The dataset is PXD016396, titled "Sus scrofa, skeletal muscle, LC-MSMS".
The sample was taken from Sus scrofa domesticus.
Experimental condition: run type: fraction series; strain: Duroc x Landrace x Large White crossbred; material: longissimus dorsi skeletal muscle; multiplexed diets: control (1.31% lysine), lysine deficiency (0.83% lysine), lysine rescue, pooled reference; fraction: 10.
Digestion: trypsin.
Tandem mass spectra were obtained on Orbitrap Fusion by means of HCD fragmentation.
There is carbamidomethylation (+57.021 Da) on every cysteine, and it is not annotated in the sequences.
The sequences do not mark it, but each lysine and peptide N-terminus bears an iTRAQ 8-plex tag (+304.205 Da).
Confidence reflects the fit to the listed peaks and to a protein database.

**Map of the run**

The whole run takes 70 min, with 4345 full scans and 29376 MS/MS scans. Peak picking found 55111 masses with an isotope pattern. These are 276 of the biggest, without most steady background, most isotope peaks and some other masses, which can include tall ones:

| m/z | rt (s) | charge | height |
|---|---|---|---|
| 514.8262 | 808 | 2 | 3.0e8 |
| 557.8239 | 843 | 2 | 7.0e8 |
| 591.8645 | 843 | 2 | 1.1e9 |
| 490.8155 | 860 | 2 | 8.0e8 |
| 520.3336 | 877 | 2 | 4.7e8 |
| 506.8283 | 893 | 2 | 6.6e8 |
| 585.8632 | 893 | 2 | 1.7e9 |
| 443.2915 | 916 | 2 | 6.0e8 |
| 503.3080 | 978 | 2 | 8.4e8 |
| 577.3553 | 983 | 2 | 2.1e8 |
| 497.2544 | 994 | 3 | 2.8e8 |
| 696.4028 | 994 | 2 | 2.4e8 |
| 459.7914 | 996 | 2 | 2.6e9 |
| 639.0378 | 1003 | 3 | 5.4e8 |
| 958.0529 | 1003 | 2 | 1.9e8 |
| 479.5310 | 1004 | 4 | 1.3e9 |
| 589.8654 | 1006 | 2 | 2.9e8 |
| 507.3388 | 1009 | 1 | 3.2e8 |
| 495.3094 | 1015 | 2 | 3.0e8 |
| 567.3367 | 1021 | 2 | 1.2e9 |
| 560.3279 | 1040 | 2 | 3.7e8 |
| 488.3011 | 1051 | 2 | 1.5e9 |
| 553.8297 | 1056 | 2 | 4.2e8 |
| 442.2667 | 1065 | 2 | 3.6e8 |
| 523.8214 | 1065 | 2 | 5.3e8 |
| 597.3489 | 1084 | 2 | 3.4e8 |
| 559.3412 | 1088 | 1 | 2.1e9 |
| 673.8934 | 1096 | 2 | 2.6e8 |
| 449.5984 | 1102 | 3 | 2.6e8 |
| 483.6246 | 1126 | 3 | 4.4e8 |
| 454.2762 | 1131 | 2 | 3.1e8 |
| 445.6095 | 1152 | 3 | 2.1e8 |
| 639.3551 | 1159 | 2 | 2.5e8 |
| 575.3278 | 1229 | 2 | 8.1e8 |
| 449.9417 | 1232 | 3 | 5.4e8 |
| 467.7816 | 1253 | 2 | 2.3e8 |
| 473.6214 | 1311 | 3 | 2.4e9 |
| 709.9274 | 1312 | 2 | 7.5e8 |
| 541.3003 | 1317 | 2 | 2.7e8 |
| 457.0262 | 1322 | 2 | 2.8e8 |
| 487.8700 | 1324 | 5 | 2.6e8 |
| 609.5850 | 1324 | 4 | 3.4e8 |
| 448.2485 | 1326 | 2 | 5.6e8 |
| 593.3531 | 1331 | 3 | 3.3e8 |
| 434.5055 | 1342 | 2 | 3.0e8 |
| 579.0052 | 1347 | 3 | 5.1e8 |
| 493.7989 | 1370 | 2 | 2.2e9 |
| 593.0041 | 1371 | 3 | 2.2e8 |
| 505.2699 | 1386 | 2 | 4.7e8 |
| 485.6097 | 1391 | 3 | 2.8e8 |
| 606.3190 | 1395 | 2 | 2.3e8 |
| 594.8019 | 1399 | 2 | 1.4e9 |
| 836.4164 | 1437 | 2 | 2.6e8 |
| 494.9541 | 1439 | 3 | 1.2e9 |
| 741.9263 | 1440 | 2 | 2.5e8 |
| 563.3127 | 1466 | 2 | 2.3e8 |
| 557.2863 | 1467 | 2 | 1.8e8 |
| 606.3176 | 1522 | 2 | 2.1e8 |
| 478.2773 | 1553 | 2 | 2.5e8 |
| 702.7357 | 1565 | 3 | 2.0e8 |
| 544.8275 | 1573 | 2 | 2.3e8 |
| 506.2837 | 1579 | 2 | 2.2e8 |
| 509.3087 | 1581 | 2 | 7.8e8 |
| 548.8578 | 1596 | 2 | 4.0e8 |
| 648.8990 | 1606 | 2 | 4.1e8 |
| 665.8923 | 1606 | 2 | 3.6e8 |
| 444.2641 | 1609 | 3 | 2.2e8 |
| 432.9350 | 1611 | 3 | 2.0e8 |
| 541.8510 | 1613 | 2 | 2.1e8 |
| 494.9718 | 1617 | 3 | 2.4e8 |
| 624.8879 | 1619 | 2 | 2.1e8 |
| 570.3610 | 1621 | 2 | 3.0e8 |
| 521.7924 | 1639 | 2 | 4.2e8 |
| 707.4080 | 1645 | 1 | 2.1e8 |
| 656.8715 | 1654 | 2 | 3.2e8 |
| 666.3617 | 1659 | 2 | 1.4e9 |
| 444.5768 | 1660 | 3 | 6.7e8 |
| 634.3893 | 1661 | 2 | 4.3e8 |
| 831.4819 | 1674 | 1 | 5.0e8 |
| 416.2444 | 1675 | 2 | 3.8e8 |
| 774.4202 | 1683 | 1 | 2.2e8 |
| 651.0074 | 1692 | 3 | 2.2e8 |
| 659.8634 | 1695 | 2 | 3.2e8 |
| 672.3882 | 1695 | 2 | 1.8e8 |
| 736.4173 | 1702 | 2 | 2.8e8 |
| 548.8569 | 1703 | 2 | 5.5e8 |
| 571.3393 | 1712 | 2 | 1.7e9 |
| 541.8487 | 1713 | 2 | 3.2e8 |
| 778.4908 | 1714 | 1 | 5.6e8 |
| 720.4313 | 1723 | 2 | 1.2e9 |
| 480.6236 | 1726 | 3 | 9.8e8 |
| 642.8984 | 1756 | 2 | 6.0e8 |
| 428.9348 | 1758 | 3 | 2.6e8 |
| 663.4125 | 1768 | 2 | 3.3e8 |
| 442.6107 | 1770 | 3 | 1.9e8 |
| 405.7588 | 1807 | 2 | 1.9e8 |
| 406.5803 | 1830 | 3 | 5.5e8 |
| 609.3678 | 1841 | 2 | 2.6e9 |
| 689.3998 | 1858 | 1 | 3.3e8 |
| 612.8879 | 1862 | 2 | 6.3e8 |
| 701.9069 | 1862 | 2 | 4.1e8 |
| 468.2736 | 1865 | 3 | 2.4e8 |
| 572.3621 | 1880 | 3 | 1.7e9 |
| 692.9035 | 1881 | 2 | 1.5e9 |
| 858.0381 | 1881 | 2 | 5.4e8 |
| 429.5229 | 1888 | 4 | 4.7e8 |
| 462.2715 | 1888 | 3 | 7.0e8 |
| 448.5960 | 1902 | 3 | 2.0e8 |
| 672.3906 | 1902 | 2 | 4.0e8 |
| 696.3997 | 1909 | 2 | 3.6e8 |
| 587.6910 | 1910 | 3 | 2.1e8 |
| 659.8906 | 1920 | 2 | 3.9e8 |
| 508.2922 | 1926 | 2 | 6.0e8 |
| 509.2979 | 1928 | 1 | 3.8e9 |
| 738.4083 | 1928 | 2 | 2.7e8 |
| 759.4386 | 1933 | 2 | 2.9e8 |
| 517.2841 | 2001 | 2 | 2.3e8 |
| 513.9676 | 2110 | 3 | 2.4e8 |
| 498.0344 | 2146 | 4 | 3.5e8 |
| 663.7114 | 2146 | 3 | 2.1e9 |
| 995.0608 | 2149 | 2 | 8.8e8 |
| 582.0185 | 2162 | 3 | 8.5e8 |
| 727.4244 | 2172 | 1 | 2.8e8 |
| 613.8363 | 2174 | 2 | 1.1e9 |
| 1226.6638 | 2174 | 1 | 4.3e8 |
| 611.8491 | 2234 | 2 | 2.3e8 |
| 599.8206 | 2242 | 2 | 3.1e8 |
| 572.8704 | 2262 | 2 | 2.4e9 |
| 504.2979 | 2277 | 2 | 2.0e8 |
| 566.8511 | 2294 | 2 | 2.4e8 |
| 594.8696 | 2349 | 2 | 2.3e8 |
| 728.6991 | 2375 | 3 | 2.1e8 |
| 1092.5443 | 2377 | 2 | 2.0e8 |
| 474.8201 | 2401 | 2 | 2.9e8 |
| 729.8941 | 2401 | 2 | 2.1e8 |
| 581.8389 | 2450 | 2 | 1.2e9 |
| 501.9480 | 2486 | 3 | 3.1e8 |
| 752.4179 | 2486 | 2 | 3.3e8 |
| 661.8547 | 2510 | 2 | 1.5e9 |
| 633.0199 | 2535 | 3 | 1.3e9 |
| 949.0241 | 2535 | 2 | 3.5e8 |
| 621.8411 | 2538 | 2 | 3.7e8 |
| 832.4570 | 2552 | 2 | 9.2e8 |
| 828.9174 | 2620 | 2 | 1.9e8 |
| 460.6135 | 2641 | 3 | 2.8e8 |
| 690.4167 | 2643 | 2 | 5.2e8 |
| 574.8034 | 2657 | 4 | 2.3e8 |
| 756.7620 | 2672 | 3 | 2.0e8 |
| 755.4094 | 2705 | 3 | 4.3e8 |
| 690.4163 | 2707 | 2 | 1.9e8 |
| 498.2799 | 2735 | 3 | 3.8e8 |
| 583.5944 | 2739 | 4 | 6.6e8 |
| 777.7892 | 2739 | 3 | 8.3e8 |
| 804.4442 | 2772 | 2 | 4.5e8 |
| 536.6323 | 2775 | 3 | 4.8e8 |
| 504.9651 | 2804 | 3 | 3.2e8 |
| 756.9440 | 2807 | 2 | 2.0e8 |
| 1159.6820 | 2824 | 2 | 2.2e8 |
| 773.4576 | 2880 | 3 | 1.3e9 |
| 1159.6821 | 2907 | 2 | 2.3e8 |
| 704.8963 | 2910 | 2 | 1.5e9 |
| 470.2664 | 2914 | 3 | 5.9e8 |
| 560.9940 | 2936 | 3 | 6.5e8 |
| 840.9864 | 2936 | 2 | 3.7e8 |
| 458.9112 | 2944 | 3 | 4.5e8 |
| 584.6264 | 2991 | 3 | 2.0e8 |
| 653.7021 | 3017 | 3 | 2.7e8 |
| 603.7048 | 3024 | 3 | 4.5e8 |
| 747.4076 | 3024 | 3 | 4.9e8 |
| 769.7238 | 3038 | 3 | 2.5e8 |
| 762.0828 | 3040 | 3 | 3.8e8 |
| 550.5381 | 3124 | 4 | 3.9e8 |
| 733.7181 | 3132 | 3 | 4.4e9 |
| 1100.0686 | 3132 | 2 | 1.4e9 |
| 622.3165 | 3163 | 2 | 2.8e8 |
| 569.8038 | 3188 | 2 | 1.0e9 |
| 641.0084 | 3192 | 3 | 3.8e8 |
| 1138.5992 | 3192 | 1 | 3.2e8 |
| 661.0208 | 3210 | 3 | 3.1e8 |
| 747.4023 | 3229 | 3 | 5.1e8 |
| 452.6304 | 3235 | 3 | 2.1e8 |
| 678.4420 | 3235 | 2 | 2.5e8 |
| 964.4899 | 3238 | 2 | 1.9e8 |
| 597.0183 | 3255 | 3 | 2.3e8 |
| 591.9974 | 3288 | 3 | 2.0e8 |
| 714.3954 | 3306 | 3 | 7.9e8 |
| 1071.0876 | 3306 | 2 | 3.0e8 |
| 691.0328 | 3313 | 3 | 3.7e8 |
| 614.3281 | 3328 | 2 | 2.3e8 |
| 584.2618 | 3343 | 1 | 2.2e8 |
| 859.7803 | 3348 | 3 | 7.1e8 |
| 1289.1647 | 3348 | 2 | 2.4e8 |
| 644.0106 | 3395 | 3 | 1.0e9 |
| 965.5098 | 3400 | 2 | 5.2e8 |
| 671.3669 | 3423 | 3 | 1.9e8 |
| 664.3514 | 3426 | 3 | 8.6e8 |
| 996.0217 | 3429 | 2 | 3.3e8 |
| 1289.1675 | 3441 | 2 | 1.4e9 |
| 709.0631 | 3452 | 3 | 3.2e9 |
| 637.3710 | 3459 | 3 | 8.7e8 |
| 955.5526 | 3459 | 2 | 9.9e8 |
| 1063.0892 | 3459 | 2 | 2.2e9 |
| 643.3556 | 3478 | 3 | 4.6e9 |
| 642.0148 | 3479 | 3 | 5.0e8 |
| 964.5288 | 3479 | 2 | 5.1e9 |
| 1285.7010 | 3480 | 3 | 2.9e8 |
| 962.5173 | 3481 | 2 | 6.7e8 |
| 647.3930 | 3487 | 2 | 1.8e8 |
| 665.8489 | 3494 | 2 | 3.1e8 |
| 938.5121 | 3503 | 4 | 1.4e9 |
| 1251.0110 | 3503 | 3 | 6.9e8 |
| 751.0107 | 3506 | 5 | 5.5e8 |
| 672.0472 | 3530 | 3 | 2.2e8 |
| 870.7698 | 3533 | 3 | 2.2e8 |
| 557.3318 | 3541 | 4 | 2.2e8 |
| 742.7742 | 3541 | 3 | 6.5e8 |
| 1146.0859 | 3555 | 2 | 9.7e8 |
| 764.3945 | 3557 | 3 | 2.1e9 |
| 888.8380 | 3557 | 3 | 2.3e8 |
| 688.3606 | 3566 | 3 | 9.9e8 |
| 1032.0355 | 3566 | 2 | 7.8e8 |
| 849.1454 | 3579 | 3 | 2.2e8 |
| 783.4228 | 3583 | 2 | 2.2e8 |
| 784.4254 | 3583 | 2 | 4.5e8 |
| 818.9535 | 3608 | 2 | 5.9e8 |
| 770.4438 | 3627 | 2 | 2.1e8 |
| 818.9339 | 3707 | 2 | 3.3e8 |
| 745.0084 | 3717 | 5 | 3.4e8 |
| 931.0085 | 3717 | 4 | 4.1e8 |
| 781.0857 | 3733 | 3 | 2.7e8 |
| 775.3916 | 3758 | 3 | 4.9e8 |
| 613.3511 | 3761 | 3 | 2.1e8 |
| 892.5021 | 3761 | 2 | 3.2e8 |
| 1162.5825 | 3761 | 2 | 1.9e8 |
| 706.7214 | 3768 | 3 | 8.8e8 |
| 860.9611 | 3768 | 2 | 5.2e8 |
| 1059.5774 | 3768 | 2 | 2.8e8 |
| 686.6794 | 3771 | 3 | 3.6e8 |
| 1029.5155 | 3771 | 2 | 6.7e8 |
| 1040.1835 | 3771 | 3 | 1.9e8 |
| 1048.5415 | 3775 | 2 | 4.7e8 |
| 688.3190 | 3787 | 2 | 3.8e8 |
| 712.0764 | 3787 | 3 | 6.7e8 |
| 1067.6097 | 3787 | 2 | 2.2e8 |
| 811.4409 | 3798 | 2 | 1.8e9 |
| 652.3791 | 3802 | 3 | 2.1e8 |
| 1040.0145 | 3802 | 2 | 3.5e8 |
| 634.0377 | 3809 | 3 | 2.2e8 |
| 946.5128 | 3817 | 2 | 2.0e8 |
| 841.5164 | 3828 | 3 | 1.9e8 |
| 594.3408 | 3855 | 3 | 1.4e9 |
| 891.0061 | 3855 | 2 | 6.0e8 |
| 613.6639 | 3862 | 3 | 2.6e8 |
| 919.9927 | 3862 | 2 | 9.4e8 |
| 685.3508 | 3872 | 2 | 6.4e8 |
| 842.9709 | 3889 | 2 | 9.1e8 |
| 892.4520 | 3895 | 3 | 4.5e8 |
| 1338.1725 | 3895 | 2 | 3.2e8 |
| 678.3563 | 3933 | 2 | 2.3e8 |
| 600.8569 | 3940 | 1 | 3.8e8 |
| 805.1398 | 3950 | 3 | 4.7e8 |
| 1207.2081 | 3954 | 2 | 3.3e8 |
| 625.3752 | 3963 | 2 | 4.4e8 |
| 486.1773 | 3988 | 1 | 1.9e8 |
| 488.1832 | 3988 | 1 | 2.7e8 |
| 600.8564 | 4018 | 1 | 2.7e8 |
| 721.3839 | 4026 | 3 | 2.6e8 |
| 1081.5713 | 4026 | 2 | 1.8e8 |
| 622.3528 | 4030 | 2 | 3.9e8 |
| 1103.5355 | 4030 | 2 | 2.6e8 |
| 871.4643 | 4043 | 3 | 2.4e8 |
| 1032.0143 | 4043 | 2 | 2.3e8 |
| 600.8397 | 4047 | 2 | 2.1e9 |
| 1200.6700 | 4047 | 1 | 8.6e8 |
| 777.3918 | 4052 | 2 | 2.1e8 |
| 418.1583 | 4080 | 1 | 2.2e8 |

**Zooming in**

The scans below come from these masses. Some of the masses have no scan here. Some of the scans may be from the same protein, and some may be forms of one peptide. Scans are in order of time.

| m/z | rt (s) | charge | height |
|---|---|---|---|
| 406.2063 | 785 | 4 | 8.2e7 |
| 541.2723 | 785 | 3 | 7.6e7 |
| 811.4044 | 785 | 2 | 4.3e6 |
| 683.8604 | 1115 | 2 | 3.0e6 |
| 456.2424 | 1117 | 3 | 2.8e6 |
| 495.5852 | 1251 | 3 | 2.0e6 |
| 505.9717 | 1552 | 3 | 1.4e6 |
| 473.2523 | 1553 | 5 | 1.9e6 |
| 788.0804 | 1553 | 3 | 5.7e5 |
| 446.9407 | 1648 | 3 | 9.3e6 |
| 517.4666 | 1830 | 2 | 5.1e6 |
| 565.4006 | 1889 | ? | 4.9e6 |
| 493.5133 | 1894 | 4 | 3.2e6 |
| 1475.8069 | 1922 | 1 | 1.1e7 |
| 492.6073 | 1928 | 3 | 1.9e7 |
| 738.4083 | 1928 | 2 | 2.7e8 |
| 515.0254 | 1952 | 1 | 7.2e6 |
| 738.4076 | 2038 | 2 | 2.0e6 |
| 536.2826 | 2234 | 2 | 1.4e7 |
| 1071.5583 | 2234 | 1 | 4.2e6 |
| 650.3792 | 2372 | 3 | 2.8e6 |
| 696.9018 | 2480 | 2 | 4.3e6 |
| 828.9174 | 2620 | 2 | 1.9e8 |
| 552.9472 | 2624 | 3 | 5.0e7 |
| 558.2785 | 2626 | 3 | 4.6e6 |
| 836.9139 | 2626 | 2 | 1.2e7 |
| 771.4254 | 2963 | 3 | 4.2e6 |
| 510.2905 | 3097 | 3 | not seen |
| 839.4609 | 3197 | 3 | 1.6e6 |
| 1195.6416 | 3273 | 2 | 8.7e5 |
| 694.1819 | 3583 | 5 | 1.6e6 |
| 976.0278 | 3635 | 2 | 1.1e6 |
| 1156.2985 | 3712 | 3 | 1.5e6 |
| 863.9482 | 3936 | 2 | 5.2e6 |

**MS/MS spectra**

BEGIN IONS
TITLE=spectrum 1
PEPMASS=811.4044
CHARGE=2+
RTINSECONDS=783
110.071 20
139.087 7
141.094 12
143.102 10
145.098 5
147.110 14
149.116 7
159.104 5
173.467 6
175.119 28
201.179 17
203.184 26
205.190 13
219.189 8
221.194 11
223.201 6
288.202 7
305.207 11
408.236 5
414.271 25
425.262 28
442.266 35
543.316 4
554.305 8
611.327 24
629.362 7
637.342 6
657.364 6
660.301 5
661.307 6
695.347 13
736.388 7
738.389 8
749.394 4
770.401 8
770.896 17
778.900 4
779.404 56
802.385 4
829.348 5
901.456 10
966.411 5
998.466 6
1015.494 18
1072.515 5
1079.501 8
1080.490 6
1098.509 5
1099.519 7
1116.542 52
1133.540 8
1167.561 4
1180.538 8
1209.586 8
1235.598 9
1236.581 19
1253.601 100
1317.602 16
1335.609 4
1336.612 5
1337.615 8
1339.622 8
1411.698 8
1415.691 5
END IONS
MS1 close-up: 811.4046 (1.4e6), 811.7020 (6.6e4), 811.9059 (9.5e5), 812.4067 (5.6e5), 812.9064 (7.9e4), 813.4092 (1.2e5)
Proposed peptides:
1. HTNYTM(ox)EHIR (confidence 99%)
Source protein: F-actin cross-linking protein (ACTN2, F1RHL9)
Annotation:
110.071 immonium H
175.119 y1
288.202 y2
408.236 y3-NH3
414.271 a1
425.262 y3
442.266 b1
543.316 b2
554.305 y4
629.362 a3
637.342 y5-CH4SO
657.364 b3
738.389 y6-CH4SO
779.404 precursor-CH4SO(2+)
802.385 y6
901.456 y7-CH4SO
1015.494 y8-CH4SO
1079.501 y8
1116.542 y9-CH4SO
1180.538 y9

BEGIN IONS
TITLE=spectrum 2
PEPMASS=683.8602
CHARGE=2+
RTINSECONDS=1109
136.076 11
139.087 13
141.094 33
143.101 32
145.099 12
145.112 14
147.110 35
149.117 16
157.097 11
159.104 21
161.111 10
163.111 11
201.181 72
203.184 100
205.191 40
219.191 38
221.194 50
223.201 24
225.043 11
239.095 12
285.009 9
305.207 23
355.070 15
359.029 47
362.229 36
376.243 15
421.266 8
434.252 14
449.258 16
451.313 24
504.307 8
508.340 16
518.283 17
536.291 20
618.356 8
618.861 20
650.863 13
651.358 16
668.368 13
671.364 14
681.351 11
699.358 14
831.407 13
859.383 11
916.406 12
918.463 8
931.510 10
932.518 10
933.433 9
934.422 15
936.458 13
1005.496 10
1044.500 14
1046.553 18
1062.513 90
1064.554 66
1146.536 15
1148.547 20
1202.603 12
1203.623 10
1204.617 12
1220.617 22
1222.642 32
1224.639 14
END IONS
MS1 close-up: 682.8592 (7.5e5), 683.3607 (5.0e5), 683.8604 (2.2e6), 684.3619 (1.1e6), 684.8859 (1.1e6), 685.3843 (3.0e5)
Proposed peptides:
1. GSSYCGK (confidence 99%)
Source protein: Dysferlin (A0A8D0WS70)
Annotation:
136.076 immonium Y
362.229 b1
421.266 a2
449.258 b2
451.313 y1
508.340 y2
518.283 b3-H2O
536.291 b3
668.368 y3
671.364 a4
681.351 b4-H2O
699.358 b4
859.383 b5
916.406 b6
918.463 y5
1005.496 y6

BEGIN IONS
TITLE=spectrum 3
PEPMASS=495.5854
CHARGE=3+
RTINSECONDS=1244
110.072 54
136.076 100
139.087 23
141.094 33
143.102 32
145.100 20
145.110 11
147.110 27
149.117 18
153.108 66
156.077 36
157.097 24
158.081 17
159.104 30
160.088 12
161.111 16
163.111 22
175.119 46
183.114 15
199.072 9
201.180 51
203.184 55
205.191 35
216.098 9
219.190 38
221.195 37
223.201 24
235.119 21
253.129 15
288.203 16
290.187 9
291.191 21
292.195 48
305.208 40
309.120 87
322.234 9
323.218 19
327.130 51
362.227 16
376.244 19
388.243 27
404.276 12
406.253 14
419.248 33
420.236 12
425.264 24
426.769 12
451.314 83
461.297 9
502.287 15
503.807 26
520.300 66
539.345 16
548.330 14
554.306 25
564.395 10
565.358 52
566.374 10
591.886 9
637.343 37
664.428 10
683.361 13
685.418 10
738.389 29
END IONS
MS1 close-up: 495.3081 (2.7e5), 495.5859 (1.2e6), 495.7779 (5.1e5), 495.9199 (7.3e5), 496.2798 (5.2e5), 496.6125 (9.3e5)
Against scan 1, this peptide measures about 137.06 Da lighter. Recurring here: that scan's y1, y2, y3 and y4. Moved by the same mass: that scan's b2 to 406.253 (b1 here), b3 to 520.300 (b2 here).
Proposed peptides:
1. TNYTM(ox)EHIR (confidence 99%)
Source protein: F-actin cross-linking protein (ACTN2, F1RHL9)
Annotation:
110.072 immonium H
136.076 immonium Y
175.119 y1
288.203 y2
406.253 b1
425.264 y3
502.287 b2-H2O
520.300 b2
554.306 y4
637.343 y5-CH4SO
683.361 b3
738.389 y6-CH4SO

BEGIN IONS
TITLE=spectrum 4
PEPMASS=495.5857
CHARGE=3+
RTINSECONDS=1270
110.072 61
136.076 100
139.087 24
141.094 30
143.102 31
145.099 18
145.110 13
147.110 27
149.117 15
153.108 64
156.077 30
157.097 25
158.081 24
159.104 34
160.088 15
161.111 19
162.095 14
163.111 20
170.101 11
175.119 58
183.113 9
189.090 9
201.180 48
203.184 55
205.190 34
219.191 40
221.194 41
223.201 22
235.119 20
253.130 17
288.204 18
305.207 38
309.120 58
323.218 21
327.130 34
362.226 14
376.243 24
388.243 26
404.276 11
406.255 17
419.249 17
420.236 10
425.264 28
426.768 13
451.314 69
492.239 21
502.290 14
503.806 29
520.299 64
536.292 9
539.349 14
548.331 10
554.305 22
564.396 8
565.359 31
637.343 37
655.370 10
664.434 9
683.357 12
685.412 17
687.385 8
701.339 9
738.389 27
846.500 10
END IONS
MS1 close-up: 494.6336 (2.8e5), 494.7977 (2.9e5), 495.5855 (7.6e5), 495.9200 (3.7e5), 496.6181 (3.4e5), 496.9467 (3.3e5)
The same precursor as scan 3 and at about the same time. Shared peaks include scan 3's b1, b2, b3, y1, y2, y3 and y4.
Proposed peptides:
1. TNYTM(ox)EHIR (confidence 99%)
Source protein: F-actin cross-linking protein (ACTN2, F1RHL9)
Annotation:
110.072 immonium H
136.076 immonium Y
175.119 y1
288.204 y2
406.255 b1
425.264 y3
502.290 b2-H2O
520.299 b2
536.292 y4-H2O
554.305 y4
637.343 y5-CH4SO
655.370 a3
683.357 b3
701.339 y5
738.389 y6-CH4SO

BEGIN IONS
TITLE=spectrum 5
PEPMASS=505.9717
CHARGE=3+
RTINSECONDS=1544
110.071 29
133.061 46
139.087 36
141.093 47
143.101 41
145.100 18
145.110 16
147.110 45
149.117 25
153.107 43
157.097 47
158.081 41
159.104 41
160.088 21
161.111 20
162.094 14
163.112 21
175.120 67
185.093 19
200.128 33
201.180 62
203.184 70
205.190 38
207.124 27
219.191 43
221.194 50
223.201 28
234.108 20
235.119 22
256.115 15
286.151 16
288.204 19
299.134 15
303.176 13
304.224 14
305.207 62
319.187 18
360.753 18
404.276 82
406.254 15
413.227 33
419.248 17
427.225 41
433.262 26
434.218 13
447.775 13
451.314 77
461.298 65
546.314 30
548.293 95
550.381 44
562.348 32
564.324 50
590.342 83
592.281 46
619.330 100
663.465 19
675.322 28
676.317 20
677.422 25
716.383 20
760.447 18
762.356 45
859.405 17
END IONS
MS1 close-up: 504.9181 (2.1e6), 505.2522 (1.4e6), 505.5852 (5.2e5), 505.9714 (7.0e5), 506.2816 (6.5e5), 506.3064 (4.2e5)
Proposed peptides:
1. QDAPHLVK (confidence 99%)
Source protein: non-specific serine/threonine protein kinase (RPS6KA3, A0A8D1EA29)
Annotation:
110.071 immonium H
427.225 b5(2+)
451.314 y1
548.293 b2
550.381 y2
619.330 b3
663.465 y3
716.383 b4

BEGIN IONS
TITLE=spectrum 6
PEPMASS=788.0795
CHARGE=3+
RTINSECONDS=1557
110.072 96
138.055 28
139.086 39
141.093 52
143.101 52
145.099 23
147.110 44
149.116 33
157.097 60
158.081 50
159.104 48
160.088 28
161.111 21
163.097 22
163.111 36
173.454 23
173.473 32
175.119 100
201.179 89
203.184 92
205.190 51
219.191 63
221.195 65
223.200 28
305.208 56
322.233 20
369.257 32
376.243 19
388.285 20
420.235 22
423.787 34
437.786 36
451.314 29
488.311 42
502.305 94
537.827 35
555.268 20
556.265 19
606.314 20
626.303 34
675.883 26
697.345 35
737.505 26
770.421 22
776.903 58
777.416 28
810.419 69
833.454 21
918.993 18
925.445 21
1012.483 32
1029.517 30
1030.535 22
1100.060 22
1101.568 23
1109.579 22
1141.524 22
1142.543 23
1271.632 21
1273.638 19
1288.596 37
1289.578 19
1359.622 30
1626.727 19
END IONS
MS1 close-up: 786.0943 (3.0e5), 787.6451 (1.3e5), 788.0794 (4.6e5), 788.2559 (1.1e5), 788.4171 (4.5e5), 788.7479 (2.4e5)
Proposed peptides:
1. KHEAFESDLAAHQDR (confidence 99%)
Source protein: F-actin cross-linking protein (ACTN2, F1RHL9)
Annotation:
110.072 immonium H
175.119 y1
369.257 b1(2+)
437.786 b2(2+)
502.305 b3(2+)
537.827 b4(2+)
555.268 y4
626.303 y5
675.883 b6(2+)
697.345 y6
737.505 b1
776.903 b8(2+)
810.419 y7
833.454 b9(2+)
925.445 y8
1012.483 y9
1141.524 y10
1288.596 y11
1359.622 y12

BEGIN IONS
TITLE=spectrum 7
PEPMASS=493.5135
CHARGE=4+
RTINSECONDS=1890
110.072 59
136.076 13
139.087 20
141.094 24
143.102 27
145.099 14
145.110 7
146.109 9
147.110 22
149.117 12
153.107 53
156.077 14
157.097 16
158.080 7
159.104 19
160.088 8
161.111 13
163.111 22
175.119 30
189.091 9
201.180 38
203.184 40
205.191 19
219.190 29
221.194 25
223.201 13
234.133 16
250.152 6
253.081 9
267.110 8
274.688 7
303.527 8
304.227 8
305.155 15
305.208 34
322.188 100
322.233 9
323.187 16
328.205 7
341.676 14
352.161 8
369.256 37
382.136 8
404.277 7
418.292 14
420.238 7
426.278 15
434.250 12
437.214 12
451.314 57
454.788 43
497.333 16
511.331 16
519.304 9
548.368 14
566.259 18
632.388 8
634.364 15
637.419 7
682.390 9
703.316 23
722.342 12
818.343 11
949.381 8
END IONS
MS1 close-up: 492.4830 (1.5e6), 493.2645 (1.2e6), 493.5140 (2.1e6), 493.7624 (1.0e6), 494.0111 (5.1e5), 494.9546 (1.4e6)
Proposed peptides:
1. KNGLMDHEDFR via the M+1 peak (confidence 99%)
Source protein: F-actin cross-linking protein (ACTN2, F1RHL9)
Annotation:
110.072 immonium H
175.119 y1
305.155 y2-NH3
322.188 y2
352.161 y5(2+)
369.256 b1(2+)
382.136 int. DHE
426.278 b2(2+)
437.214 y3
454.788 b3(2+)
511.331 b4(2+)
566.259 y4
634.364 b6(2+)
703.316 y5
818.343 y6
949.381 y7

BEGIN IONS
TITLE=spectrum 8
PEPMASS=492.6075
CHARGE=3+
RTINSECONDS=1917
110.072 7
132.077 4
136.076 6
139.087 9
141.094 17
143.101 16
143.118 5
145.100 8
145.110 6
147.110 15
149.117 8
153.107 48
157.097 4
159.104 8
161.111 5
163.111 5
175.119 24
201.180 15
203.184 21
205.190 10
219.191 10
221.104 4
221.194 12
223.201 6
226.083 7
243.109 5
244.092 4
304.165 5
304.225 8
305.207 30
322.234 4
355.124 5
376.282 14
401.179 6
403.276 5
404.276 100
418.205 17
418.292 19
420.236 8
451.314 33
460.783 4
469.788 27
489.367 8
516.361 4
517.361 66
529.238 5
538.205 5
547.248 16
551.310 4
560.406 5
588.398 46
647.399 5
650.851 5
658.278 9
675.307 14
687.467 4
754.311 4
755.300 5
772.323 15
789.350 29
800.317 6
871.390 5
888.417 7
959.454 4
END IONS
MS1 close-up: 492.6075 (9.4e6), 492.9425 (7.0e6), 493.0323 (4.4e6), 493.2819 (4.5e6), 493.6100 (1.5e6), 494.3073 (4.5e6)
Proposed peptides:
1. VLAVNQENER (confidence 99%)
Source protein: F-actin cross-linking protein (ACTN2, F1RHL9)
Annotation:
175.119 y1
226.083 int. EN-H2O
243.109 int. NQ
244.092 int. EN
304.165 y2
376.282 a1
401.179 y3-NH3
418.205 y3
489.367 a2
517.361 b2
529.238 y4-H2O
547.248 y4
560.406 a3
588.398 b3
658.278 y5-NH3
675.307 y5
687.467 b4
772.323 y6-NH3
789.350 y6
871.390 y7-NH3
888.417 y7
959.454 y8

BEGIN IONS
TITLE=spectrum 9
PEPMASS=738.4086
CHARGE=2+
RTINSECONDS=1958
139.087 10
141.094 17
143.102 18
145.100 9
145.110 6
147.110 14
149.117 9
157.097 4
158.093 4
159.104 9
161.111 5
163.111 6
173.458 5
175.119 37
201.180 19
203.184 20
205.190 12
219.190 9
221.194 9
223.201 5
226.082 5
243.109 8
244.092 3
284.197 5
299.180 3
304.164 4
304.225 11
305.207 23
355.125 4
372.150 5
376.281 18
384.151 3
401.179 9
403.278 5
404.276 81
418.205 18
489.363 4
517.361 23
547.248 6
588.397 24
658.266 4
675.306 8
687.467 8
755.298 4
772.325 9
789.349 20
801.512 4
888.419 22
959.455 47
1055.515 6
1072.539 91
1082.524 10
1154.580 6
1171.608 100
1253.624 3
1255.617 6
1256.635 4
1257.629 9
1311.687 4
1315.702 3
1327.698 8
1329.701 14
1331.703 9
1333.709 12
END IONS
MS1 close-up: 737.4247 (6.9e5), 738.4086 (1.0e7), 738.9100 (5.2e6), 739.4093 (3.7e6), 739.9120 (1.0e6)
The same neutral mass as scan 8, in a different charge state. Shared peaks include that scan's y1, y2, y3, y4, y5, y6, y7 and y8.
Proposed peptides:
1. VLAVNQENER (confidence 99%)
Source protein: F-actin cross-linking protein (ACTN2, F1RHL9)
Annotation:
158.093 y1-NH3
175.119 y1
226.082 int. EN-H2O
243.109 int. NQ
244.092 int. EN
284.197 int. LAV
304.164 y2
372.150 int. NQE
401.179 y3-NH3
418.205 y3
517.361 b2
547.248 y4
588.397 b3
675.306 y5
687.467 b4
772.325 y6-NH3
789.349 y6
801.512 b5
888.419 y7
959.455 y8
1055.515 y9-NH3
1072.539 y9

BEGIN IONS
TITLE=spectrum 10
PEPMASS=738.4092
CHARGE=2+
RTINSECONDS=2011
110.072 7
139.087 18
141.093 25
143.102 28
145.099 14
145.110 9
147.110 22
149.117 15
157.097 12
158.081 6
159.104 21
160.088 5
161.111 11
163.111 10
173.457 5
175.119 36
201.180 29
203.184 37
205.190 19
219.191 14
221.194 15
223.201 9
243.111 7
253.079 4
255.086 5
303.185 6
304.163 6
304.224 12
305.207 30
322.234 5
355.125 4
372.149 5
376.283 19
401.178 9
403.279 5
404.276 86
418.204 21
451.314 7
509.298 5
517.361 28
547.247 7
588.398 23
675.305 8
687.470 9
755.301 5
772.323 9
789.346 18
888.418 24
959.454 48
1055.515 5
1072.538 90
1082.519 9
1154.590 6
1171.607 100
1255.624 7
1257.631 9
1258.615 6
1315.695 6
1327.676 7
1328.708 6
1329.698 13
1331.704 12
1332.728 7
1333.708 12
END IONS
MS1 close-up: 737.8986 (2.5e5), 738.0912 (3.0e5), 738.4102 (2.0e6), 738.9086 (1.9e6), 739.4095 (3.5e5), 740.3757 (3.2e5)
The same precursor as scan 9. The peaks in common include that scan's y2, y3, y4, y5, y6, y7, y8 and y9.
Proposed peptides:
1. VLAVNQENER (confidence 99%)
Source protein: F-actin cross-linking protein (ACTN2, F1RHL9)
Annotation:
175.119 y1
243.111 int. NQ
304.163 y2
372.149 int. NQE
376.283 a1
401.178 y3-NH3
418.204 y3
517.361 b2
547.247 y4
588.398 b3
675.305 y5
687.470 b4
772.323 y6-NH3
789.346 y6
888.418 y7
959.454 y8
1055.515 y9-NH3
1072.538 y9

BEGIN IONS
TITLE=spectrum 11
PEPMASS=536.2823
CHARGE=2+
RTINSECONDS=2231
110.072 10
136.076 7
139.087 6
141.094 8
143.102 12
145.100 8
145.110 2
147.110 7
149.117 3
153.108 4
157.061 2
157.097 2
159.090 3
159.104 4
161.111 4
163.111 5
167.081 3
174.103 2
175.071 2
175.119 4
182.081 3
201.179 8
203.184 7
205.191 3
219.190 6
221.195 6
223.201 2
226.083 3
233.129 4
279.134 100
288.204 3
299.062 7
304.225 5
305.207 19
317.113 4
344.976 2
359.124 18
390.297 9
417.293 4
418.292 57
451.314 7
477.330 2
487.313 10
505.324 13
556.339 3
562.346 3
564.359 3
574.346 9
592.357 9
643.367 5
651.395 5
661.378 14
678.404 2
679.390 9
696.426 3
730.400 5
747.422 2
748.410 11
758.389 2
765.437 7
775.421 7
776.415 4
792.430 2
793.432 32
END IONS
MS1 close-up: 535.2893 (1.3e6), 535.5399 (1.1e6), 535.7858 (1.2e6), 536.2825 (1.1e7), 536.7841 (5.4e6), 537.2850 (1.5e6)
Proposed peptides:
1. ISSSNPY (confidence 98%)
Source protein: F-actin cross-linking protein (ACTN2, F1RHL9)
Annotation:
136.076 immonium Y
157.061 int. SS-H2O
175.071 int. SS
182.081 y1
279.134 y2
390.297 a1
418.292 b1
477.330 a2
487.313 b2-H2O
505.324 b2
564.359 a3
574.346 b3-H2O
592.357 b3
651.395 a4
661.378 b4-H2O
679.390 b4
765.437 a5
775.421 b5-H2O
776.415 b5-NH3
793.432 b5

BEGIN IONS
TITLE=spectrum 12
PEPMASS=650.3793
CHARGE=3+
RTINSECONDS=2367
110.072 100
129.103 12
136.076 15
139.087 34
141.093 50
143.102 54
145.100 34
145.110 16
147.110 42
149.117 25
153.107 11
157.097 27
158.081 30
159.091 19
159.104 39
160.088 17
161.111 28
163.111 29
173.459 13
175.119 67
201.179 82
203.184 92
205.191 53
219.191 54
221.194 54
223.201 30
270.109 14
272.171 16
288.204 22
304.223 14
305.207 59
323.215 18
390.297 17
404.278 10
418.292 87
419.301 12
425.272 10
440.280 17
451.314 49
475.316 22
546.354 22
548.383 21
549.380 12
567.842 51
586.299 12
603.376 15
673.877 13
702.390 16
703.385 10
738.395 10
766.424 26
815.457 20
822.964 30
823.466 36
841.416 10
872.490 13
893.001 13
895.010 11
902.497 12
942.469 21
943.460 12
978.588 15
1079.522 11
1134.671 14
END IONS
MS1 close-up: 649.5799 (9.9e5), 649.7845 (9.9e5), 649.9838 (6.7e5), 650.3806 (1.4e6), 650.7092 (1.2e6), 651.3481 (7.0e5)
Proposed peptides:
1. LGAGPDGVEEIKR (confidence 99%)
Source protein: non-specific serine/threonine protein kinase (RPS6KA3, A0A8D1EA29)
Annotation:
175.119 y1
270.109 int. GPD
390.297 a1
418.292 b1
425.272 y4(2+)
475.316 b2
546.354 b3
567.842 y7(2+)
603.376 b4
673.877 y9(2+)
702.390 y10(2+)
766.424 y12(2+)
815.457 b6
872.490 b7
978.588 y5
1134.671 y7

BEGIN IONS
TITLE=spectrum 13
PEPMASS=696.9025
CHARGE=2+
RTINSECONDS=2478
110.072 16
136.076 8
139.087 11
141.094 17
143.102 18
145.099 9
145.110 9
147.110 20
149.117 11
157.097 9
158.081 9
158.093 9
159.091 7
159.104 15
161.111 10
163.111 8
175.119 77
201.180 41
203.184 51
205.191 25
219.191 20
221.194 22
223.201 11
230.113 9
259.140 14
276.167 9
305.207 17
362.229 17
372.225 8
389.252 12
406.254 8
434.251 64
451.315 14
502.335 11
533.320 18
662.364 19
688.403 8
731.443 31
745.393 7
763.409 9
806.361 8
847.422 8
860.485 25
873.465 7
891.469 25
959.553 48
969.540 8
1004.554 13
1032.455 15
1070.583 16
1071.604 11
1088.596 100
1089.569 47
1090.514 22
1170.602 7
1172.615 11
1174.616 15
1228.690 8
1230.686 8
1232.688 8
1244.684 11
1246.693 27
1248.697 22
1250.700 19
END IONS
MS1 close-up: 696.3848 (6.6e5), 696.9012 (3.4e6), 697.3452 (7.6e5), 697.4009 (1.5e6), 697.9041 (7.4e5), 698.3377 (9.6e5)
Proposed peptides:
1. EVETQILTR (confidence 99%)
Source protein: F-actin cross-linking protein (ACTN2, F1RHL9)
Annotation:
158.093 y1-NH3
175.119 y1
259.140 y2-NH3
276.167 y2
372.225 y3-NH3
389.252 y3
434.251 b1
502.335 y4
533.320 b2
662.364 b3
731.443 y6
763.409 b4
860.485 y7
873.465 b5-H2O
891.469 b5
959.553 y8
1004.554 b6

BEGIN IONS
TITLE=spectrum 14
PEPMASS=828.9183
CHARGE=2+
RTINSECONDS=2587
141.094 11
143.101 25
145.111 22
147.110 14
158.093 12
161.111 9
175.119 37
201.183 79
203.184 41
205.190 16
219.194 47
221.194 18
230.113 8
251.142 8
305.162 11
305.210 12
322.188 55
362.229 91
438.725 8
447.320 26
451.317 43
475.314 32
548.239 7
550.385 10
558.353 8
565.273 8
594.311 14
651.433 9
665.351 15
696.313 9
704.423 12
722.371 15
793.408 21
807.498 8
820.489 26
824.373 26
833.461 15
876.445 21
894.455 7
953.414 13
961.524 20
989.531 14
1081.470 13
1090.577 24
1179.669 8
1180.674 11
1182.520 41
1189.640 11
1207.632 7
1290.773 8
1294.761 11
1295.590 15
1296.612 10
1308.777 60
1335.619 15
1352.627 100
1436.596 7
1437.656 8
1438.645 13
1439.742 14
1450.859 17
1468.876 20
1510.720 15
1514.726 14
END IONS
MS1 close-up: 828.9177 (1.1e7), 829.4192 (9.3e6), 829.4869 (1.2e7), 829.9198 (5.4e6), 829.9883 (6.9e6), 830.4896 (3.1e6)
Proposed peptides:
1. GITQEQMNEFR (confidence 99%)
Source protein: F-actin cross-linking protein (ACTN2, F1RHL9)
Annotation:
158.093 y1-NH3
175.119 y1
305.162 y2-NH3
305.210 whole tag
322.188 y2
362.229 b1
447.320 a2
475.314 b2
548.239 y4-NH3
558.353 b3-H2O
565.273 y4
696.313 y5
704.423 b4
824.373 y6
833.461 b5
953.414 y7
961.524 b6
1081.470 y8
1182.520 y9
1295.590 y10

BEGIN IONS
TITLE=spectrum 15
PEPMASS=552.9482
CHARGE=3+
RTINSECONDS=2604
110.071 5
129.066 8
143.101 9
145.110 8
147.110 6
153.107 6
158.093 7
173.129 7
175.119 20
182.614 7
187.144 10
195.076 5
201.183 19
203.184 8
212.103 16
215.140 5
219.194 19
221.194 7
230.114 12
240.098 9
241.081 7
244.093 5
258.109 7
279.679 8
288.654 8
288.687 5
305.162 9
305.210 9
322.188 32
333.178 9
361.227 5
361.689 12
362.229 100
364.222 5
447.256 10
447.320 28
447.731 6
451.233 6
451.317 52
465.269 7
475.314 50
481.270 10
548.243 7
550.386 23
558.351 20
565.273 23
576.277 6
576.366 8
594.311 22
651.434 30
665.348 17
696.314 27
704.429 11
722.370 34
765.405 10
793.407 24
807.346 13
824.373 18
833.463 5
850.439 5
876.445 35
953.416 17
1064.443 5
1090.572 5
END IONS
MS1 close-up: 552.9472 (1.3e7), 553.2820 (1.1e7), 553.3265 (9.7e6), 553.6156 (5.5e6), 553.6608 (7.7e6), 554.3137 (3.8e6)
The same neutral mass as scan 14, in a different charge state and at about the same time. The peaks in common include that scan's b4, b5, y1, y2, y4, y5, y6 and y7.
Proposed peptides:
1. GITQEQMNEFR (confidence 99%)
Source protein: F-actin cross-linking protein (ACTN2, F1RHL9)
Annotation:
158.093 y1-NH3
175.119 y1
187.144 int. IT-CO
212.103 int. TQ-H2O
215.140 int. IT
230.114 int. TQ
240.098 int. QE-H2O
244.093 int. NE
258.109 int. QE
305.162 y2-NH3
322.188 y2
447.320 a2
451.233 y3
475.314 b2
548.243 y4-NH3
558.351 b3-H2O
565.273 y4
576.366 b3
696.314 y5
704.429 b4
807.346 y6-NH3
824.373 y6
833.463 b5
953.416 y7
1064.443 y8-NH3

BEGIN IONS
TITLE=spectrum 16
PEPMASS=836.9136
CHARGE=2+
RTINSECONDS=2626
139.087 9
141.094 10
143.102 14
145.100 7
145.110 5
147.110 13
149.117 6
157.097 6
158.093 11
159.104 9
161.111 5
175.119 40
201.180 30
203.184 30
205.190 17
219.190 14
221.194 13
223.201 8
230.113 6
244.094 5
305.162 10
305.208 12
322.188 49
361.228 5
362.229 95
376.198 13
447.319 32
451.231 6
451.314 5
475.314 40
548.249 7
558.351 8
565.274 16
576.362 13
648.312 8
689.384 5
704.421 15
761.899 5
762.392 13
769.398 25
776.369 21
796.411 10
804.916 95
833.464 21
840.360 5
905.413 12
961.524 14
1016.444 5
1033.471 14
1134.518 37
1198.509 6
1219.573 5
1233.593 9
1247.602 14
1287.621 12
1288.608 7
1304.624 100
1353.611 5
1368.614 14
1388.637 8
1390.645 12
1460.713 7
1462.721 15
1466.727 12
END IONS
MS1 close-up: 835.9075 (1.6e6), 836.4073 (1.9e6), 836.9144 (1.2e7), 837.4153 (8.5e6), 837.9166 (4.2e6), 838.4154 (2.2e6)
Relative to scan 15, this peptide measures about 15.99 Da heavier. Recurring here: that scan's b2, b3, b4, b5, y1, y2, y3 and y4. Shifted by that mass: scan 15's y6 to 840.360.
Proposed peptides:
1. GITQEQM(ox)NEFR (confidence 99%)
Source protein: F-actin cross-linking protein (ACTN2, F1RHL9)
Annotation:
158.093 y1-NH3
175.119 y1
305.162 y2-NH3
322.188 y2
362.229 b1
447.319 a2
451.231 y3
475.314 b2
548.249 y4-NH3
558.351 b3-H2O
565.274 y4
576.362 b3
648.312 y5-CH4SO
704.421 b4
776.369 y6-CH4SO
804.916 precursor-CH4SO(2+)
833.464 b5
840.360 y6
905.413 y7-CH4SO
961.524 b6
1033.471 y8-CH4SO
1134.518 y9-CH4SO
1198.509 y9
1247.602 y10-CH4SO

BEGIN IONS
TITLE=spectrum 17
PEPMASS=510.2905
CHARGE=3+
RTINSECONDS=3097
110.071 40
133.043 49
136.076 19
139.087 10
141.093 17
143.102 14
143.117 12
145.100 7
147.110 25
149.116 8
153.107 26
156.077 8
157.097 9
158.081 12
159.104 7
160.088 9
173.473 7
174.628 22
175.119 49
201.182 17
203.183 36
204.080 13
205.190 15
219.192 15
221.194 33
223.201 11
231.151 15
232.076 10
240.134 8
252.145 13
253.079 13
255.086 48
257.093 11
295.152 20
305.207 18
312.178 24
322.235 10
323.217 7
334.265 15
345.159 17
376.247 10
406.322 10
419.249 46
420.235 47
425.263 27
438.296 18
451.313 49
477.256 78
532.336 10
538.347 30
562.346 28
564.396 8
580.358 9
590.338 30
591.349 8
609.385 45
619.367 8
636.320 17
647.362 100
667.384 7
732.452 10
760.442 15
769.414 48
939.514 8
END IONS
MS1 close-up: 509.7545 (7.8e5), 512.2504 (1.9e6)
Proposed peptides:
1. DGLGLCALIHR (confidence 99%)
Source protein: F-actin cross-linking protein (ACTN2, F1RHL9)
Annotation:
110.071 immonium H
133.043 immonium C(cam)
175.119 y1
204.080 int. CA-CO
232.076 int. CA
295.152 y2-NH3
312.178 y2
345.159 int. LCA
420.235 b1
425.263 y3
477.256 b2
538.347 y4
562.346 a3
590.338 b3
609.385 y5
619.367 a4
647.362 b4
732.452 a5
760.442 b5
769.414 y6
939.514 y8

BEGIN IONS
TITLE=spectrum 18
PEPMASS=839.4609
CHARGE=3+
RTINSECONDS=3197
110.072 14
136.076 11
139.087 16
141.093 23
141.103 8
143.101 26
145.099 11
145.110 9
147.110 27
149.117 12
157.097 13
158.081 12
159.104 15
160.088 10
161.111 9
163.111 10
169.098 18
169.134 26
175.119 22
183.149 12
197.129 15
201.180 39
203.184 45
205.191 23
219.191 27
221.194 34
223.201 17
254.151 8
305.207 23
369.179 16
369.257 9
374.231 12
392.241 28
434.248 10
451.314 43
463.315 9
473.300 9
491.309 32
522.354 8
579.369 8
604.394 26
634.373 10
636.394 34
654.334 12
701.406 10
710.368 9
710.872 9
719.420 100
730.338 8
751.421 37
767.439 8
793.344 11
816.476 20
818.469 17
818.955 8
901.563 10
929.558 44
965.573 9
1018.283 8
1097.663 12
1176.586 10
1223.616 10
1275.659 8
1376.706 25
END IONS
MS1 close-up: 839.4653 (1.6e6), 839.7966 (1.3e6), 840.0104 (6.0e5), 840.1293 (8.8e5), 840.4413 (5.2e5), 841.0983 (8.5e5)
Proposed peptides:
1. SVIDPIPAPVGDSNVDGGAK (confidence 99%)
Source protein: non-specific serine/threonine protein kinase (PAK2, A0A8D0X439)
Annotation:
254.151 int. PVG
392.241 b1
451.314 y1
463.315 a2
473.300 b2-H2O
491.309 b2
522.354 y2
579.369 y3
604.394 b3
636.394 y4
701.406 b4-H2O
710.368 y12(2+)
710.872 y12(2+) M+1
719.420 b4
751.421 y5
816.476 b5
901.563 a6
929.558 b6
1223.616 y10

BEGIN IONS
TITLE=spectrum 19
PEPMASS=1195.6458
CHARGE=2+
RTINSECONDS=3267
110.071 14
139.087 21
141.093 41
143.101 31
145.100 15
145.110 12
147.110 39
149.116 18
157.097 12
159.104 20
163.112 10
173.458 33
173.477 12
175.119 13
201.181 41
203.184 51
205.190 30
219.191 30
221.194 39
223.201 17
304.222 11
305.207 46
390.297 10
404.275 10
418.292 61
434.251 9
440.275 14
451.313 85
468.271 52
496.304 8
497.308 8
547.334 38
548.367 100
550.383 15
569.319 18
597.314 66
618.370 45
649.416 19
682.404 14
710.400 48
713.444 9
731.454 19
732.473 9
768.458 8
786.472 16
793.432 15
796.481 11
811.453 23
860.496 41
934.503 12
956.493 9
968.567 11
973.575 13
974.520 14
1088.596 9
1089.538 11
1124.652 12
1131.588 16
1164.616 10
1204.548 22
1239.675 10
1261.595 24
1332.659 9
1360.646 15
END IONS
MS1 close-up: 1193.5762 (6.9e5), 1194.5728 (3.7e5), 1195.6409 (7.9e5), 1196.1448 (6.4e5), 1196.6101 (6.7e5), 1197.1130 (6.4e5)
Proposed peptides:
1. LEALELNECIDHTPK (confidence 99%)
Source protein: Glutathione S-transferase omega-1 (GSTO1, Q9N1F5)
Annotation:
110.071 immonium H
305.207 whole tag
390.297 a1
418.292 b1
451.313 y1
547.334 b2
548.367 y2
618.370 b3
649.416 y3
713.444 b4-H2O
731.454 b4
768.458 y4-H2O
786.472 y4
860.496 b5
973.575 b6

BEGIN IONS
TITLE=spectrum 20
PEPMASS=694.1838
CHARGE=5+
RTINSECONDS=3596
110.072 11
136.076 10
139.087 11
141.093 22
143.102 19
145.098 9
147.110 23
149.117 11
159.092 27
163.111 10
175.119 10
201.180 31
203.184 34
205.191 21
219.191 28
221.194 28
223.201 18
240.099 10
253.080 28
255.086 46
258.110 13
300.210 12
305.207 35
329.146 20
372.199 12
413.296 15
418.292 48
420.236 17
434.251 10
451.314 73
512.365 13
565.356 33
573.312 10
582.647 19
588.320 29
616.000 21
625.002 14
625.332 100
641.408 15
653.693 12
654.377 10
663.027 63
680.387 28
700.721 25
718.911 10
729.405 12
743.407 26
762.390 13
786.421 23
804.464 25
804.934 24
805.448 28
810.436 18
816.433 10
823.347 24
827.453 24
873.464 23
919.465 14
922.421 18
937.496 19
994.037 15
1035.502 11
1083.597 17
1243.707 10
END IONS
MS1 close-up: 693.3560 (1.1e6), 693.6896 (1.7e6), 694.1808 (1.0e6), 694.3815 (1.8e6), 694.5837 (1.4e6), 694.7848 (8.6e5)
Proposed peptides:
1. N(deam)NIDKLEGDHQLIQEALVFDNK (confidence 95%)
2. NN(deam)IDKLEGDHQLIQEALVFDNK (confidence 5%)
Localization is not certain.
Source protein: F-actin cross-linking protein (ACTN2, F1RHL9)
Annotation, assuming the first:
110.072 immonium H
329.146 int. QEA
420.236 b1
451.314 y1
565.356 y2
582.647 b10(3+)
625.332 b11(3+)
663.027 b12(3+)
680.387 y3
700.721 b13(3+)
718.911 b7(2+)
743.407 b14(3+)
762.390 b4
786.421 b15(3+)
804.934 b9(2+)
827.453 y4
873.464 b10(2+)
937.496 b11(2+)
994.037 b12(2+)

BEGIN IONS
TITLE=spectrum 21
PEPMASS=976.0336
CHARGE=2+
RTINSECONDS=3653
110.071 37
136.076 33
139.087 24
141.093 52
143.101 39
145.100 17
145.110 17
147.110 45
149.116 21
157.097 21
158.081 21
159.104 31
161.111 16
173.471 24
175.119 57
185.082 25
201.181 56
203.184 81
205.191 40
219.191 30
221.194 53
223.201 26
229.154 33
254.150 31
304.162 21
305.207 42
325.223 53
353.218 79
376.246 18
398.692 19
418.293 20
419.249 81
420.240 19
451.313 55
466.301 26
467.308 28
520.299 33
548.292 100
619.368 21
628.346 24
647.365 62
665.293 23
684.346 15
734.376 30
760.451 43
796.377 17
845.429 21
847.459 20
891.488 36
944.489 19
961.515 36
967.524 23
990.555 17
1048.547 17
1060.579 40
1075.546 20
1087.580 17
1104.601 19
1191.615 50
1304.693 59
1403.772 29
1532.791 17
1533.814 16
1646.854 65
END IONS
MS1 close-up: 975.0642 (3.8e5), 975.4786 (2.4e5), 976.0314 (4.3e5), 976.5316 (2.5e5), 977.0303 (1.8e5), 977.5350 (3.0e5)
Proposed peptides:
1. NEVLMVNIGSLSTGGR (confidence 99%)
Source protein: Eukaryotic translation initiation factor 2 subunit 3 (A0A480S467)
Annotation:
175.119 y1
419.249 b1
520.299 a2
548.292 b2
619.368 a3
647.365 b3
734.376 y8
760.451 b4
847.459 y9
891.488 b5
944.489 y10-NH3
961.515 y10
967.524 precursor-NH3(2+)
990.555 b6
1060.579 y11
1087.580 b7-NH3
1104.601 b7
1191.615 y12
1304.693 y13
1403.772 y14
1532.791 y15

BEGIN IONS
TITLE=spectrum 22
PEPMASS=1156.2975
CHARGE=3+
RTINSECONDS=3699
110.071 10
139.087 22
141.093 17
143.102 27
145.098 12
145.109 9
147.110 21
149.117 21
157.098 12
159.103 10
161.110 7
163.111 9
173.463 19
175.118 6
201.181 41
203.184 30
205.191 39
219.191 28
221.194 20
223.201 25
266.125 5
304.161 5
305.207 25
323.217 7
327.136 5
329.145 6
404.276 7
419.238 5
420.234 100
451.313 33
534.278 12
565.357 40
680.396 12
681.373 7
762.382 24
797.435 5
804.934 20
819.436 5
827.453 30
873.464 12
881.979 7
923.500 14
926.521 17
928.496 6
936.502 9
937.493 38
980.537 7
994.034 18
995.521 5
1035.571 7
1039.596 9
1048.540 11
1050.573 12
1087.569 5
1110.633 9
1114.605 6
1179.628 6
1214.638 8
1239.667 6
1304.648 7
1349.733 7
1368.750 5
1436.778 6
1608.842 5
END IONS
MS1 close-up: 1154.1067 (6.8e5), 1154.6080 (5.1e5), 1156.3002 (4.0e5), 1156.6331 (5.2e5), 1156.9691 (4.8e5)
Same neutral mass as scan 20, at another charge, but 2 min later. Recurring here: scan 20's b9(2+), b10(2+), b11(2+), b12(2+), y1, y2, y3 and y4.
Proposed peptides:
1. N(deam)NIDKLEGDHQLIQEALVFDNK (confidence 95%)
Source protein: F-actin cross-linking protein (ACTN2, F1RHL9)
Annotation:
110.071 immonium H
266.125 int. HQ
329.145 int. QEA
420.234 b1
451.313 y1
534.278 b2
565.357 y2
680.396 y3
762.382 b4
804.934 b9(2+)
827.453 y4
873.464 b10(2+)
926.521 y5
928.496 b11-H2O(2+)
937.493 b11(2+)
994.034 b12(2+)
1039.596 y6
1050.573 b13(2+)
1110.633 y7
1114.605 b14(2+)
1214.638 b16(2+)
1239.667 y8
1349.733 y9-H2O
1608.842 b9

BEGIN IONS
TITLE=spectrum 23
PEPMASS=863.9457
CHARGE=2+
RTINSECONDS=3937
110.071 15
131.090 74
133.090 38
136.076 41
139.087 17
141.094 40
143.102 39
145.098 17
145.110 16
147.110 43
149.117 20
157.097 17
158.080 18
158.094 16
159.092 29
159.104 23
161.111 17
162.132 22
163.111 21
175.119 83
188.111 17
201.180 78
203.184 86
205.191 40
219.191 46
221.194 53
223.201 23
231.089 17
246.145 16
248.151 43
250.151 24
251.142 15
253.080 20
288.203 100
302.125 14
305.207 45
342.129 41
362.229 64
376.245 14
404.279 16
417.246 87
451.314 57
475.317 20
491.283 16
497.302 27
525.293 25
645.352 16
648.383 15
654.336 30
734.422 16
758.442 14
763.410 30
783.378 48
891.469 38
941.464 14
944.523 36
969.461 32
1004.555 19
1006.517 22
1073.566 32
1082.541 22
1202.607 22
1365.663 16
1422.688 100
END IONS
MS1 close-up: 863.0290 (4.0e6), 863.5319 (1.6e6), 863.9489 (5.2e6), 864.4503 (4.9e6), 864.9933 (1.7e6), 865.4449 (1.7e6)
Proposed peptides:
1. GYEEWLLN(deam)EIR (confidence 99%)
Source protein: F-actin cross-linking protein (ACTN2, F1RHL9)
Annotation:
136.076 immonium Y
158.094 y1-NH3
159.092 immonium W
175.119 y1
288.203 y2
362.229 b1
417.246 y3
497.302 a2
525.293 b2
645.352 y5
654.336 b3
758.442 y6
783.378 b4
941.464 a5
944.523 y7
969.461 b5
1073.566 y8
1082.541 b6
1202.607 y9
1365.663 y10
1422.688 b9-NH3

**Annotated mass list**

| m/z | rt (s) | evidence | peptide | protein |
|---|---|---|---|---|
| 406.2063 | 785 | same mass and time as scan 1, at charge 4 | HTNYTM(ox)EHIR | ACTN2 |
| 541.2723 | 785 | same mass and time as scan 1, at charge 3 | HTNYTM(ox)EHIR | ACTN2 |
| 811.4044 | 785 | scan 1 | HTNYTM(ox)EHIR | ACTN2 |
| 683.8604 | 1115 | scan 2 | GSSYCGK | Dysferlin (A0A8D0WS70) |
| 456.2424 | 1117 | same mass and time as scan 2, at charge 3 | GSSYCGK | Dysferlin (A0A8D0WS70) |
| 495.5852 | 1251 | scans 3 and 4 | TNYTM(ox)EHIR | ACTN2 |
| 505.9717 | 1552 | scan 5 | QDAPHLVK | RPS6KA3 |
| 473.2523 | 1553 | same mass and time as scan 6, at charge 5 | KHEAFESDLAAHQDR | ACTN2 |
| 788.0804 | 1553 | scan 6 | KHEAFESDLAAHQDR | ACTN2 |
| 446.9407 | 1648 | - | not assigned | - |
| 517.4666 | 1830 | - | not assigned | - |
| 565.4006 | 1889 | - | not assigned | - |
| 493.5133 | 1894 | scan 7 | KNGLMDHEDFR via the M+1 peak | ACTN2 |
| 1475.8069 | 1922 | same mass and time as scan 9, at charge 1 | VLAVNQENER | ACTN2 |
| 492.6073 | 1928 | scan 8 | VLAVNQENER | ACTN2 |
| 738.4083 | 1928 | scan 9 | VLAVNQENER | ACTN2 |
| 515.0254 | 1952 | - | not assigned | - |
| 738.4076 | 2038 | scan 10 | VLAVNQENER | ACTN2 |
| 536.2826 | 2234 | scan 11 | ISSSNPY | ACTN2 |
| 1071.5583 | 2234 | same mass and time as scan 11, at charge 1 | ISSSNPY | ACTN2 |
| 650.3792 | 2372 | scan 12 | LGAGPDGVEEIKR | RPS6KA3 |
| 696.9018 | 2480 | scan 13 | EVETQILTR | ACTN2 |
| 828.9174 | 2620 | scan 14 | GITQEQMNEFR | ACTN2 |
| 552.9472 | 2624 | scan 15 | GITQEQMNEFR | ACTN2 |
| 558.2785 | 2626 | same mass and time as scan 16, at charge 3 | GITQEQM(ox)NEFR | ACTN2 |
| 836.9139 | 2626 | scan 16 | GITQEQM(ox)NEFR | ACTN2 |
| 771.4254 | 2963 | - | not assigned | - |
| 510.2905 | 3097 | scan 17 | DGLGLCALIHR | ACTN2 |
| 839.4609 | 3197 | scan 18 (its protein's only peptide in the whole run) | SVIDPIPAPVGDSNVDGGAK | PAK2 (rests on one peptide) |
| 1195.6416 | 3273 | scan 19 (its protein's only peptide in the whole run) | LEALELNECIDHTPK | GSTO1 (rests on one peptide) |
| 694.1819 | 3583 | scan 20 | N(deam)NIDKLEGDHQLIQEALVFDNK (site uncertain) | ACTN2 |
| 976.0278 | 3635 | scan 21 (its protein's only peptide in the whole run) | NEVLMVNIGSLSTGGR | Eukaryotic translation initiation factor 2 subunit 3 (A0A480S467) (rests on one peptide) |
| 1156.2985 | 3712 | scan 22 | N(deam)NIDKLEGDHQLIQEALVFDNK | ACTN2 |
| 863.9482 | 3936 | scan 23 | GYEEWLLN(deam)EIR | ACTN2 |

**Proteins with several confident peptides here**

- Scans 1, 3, 4, 6, 7, 8, 9, 10, 11, 13, 14, 15, 16, 17, 20, 22 and 23: 11 peptides of F-actin cross-linking protein (ACTN2, F1RHL9). These scans cover residues 182-192, 272-281, 384-394, 443-457, 593-599, 690-721, 737-745, 749-759 and 769-779 of its 894 residues.
- Scans 5 and 12: 2 peptides of non-specific serine/threonine protein kinase (RPS6KA3, A0A8D1EA29). These scans cover residues 315-327 and 697-704 of its 873 residues.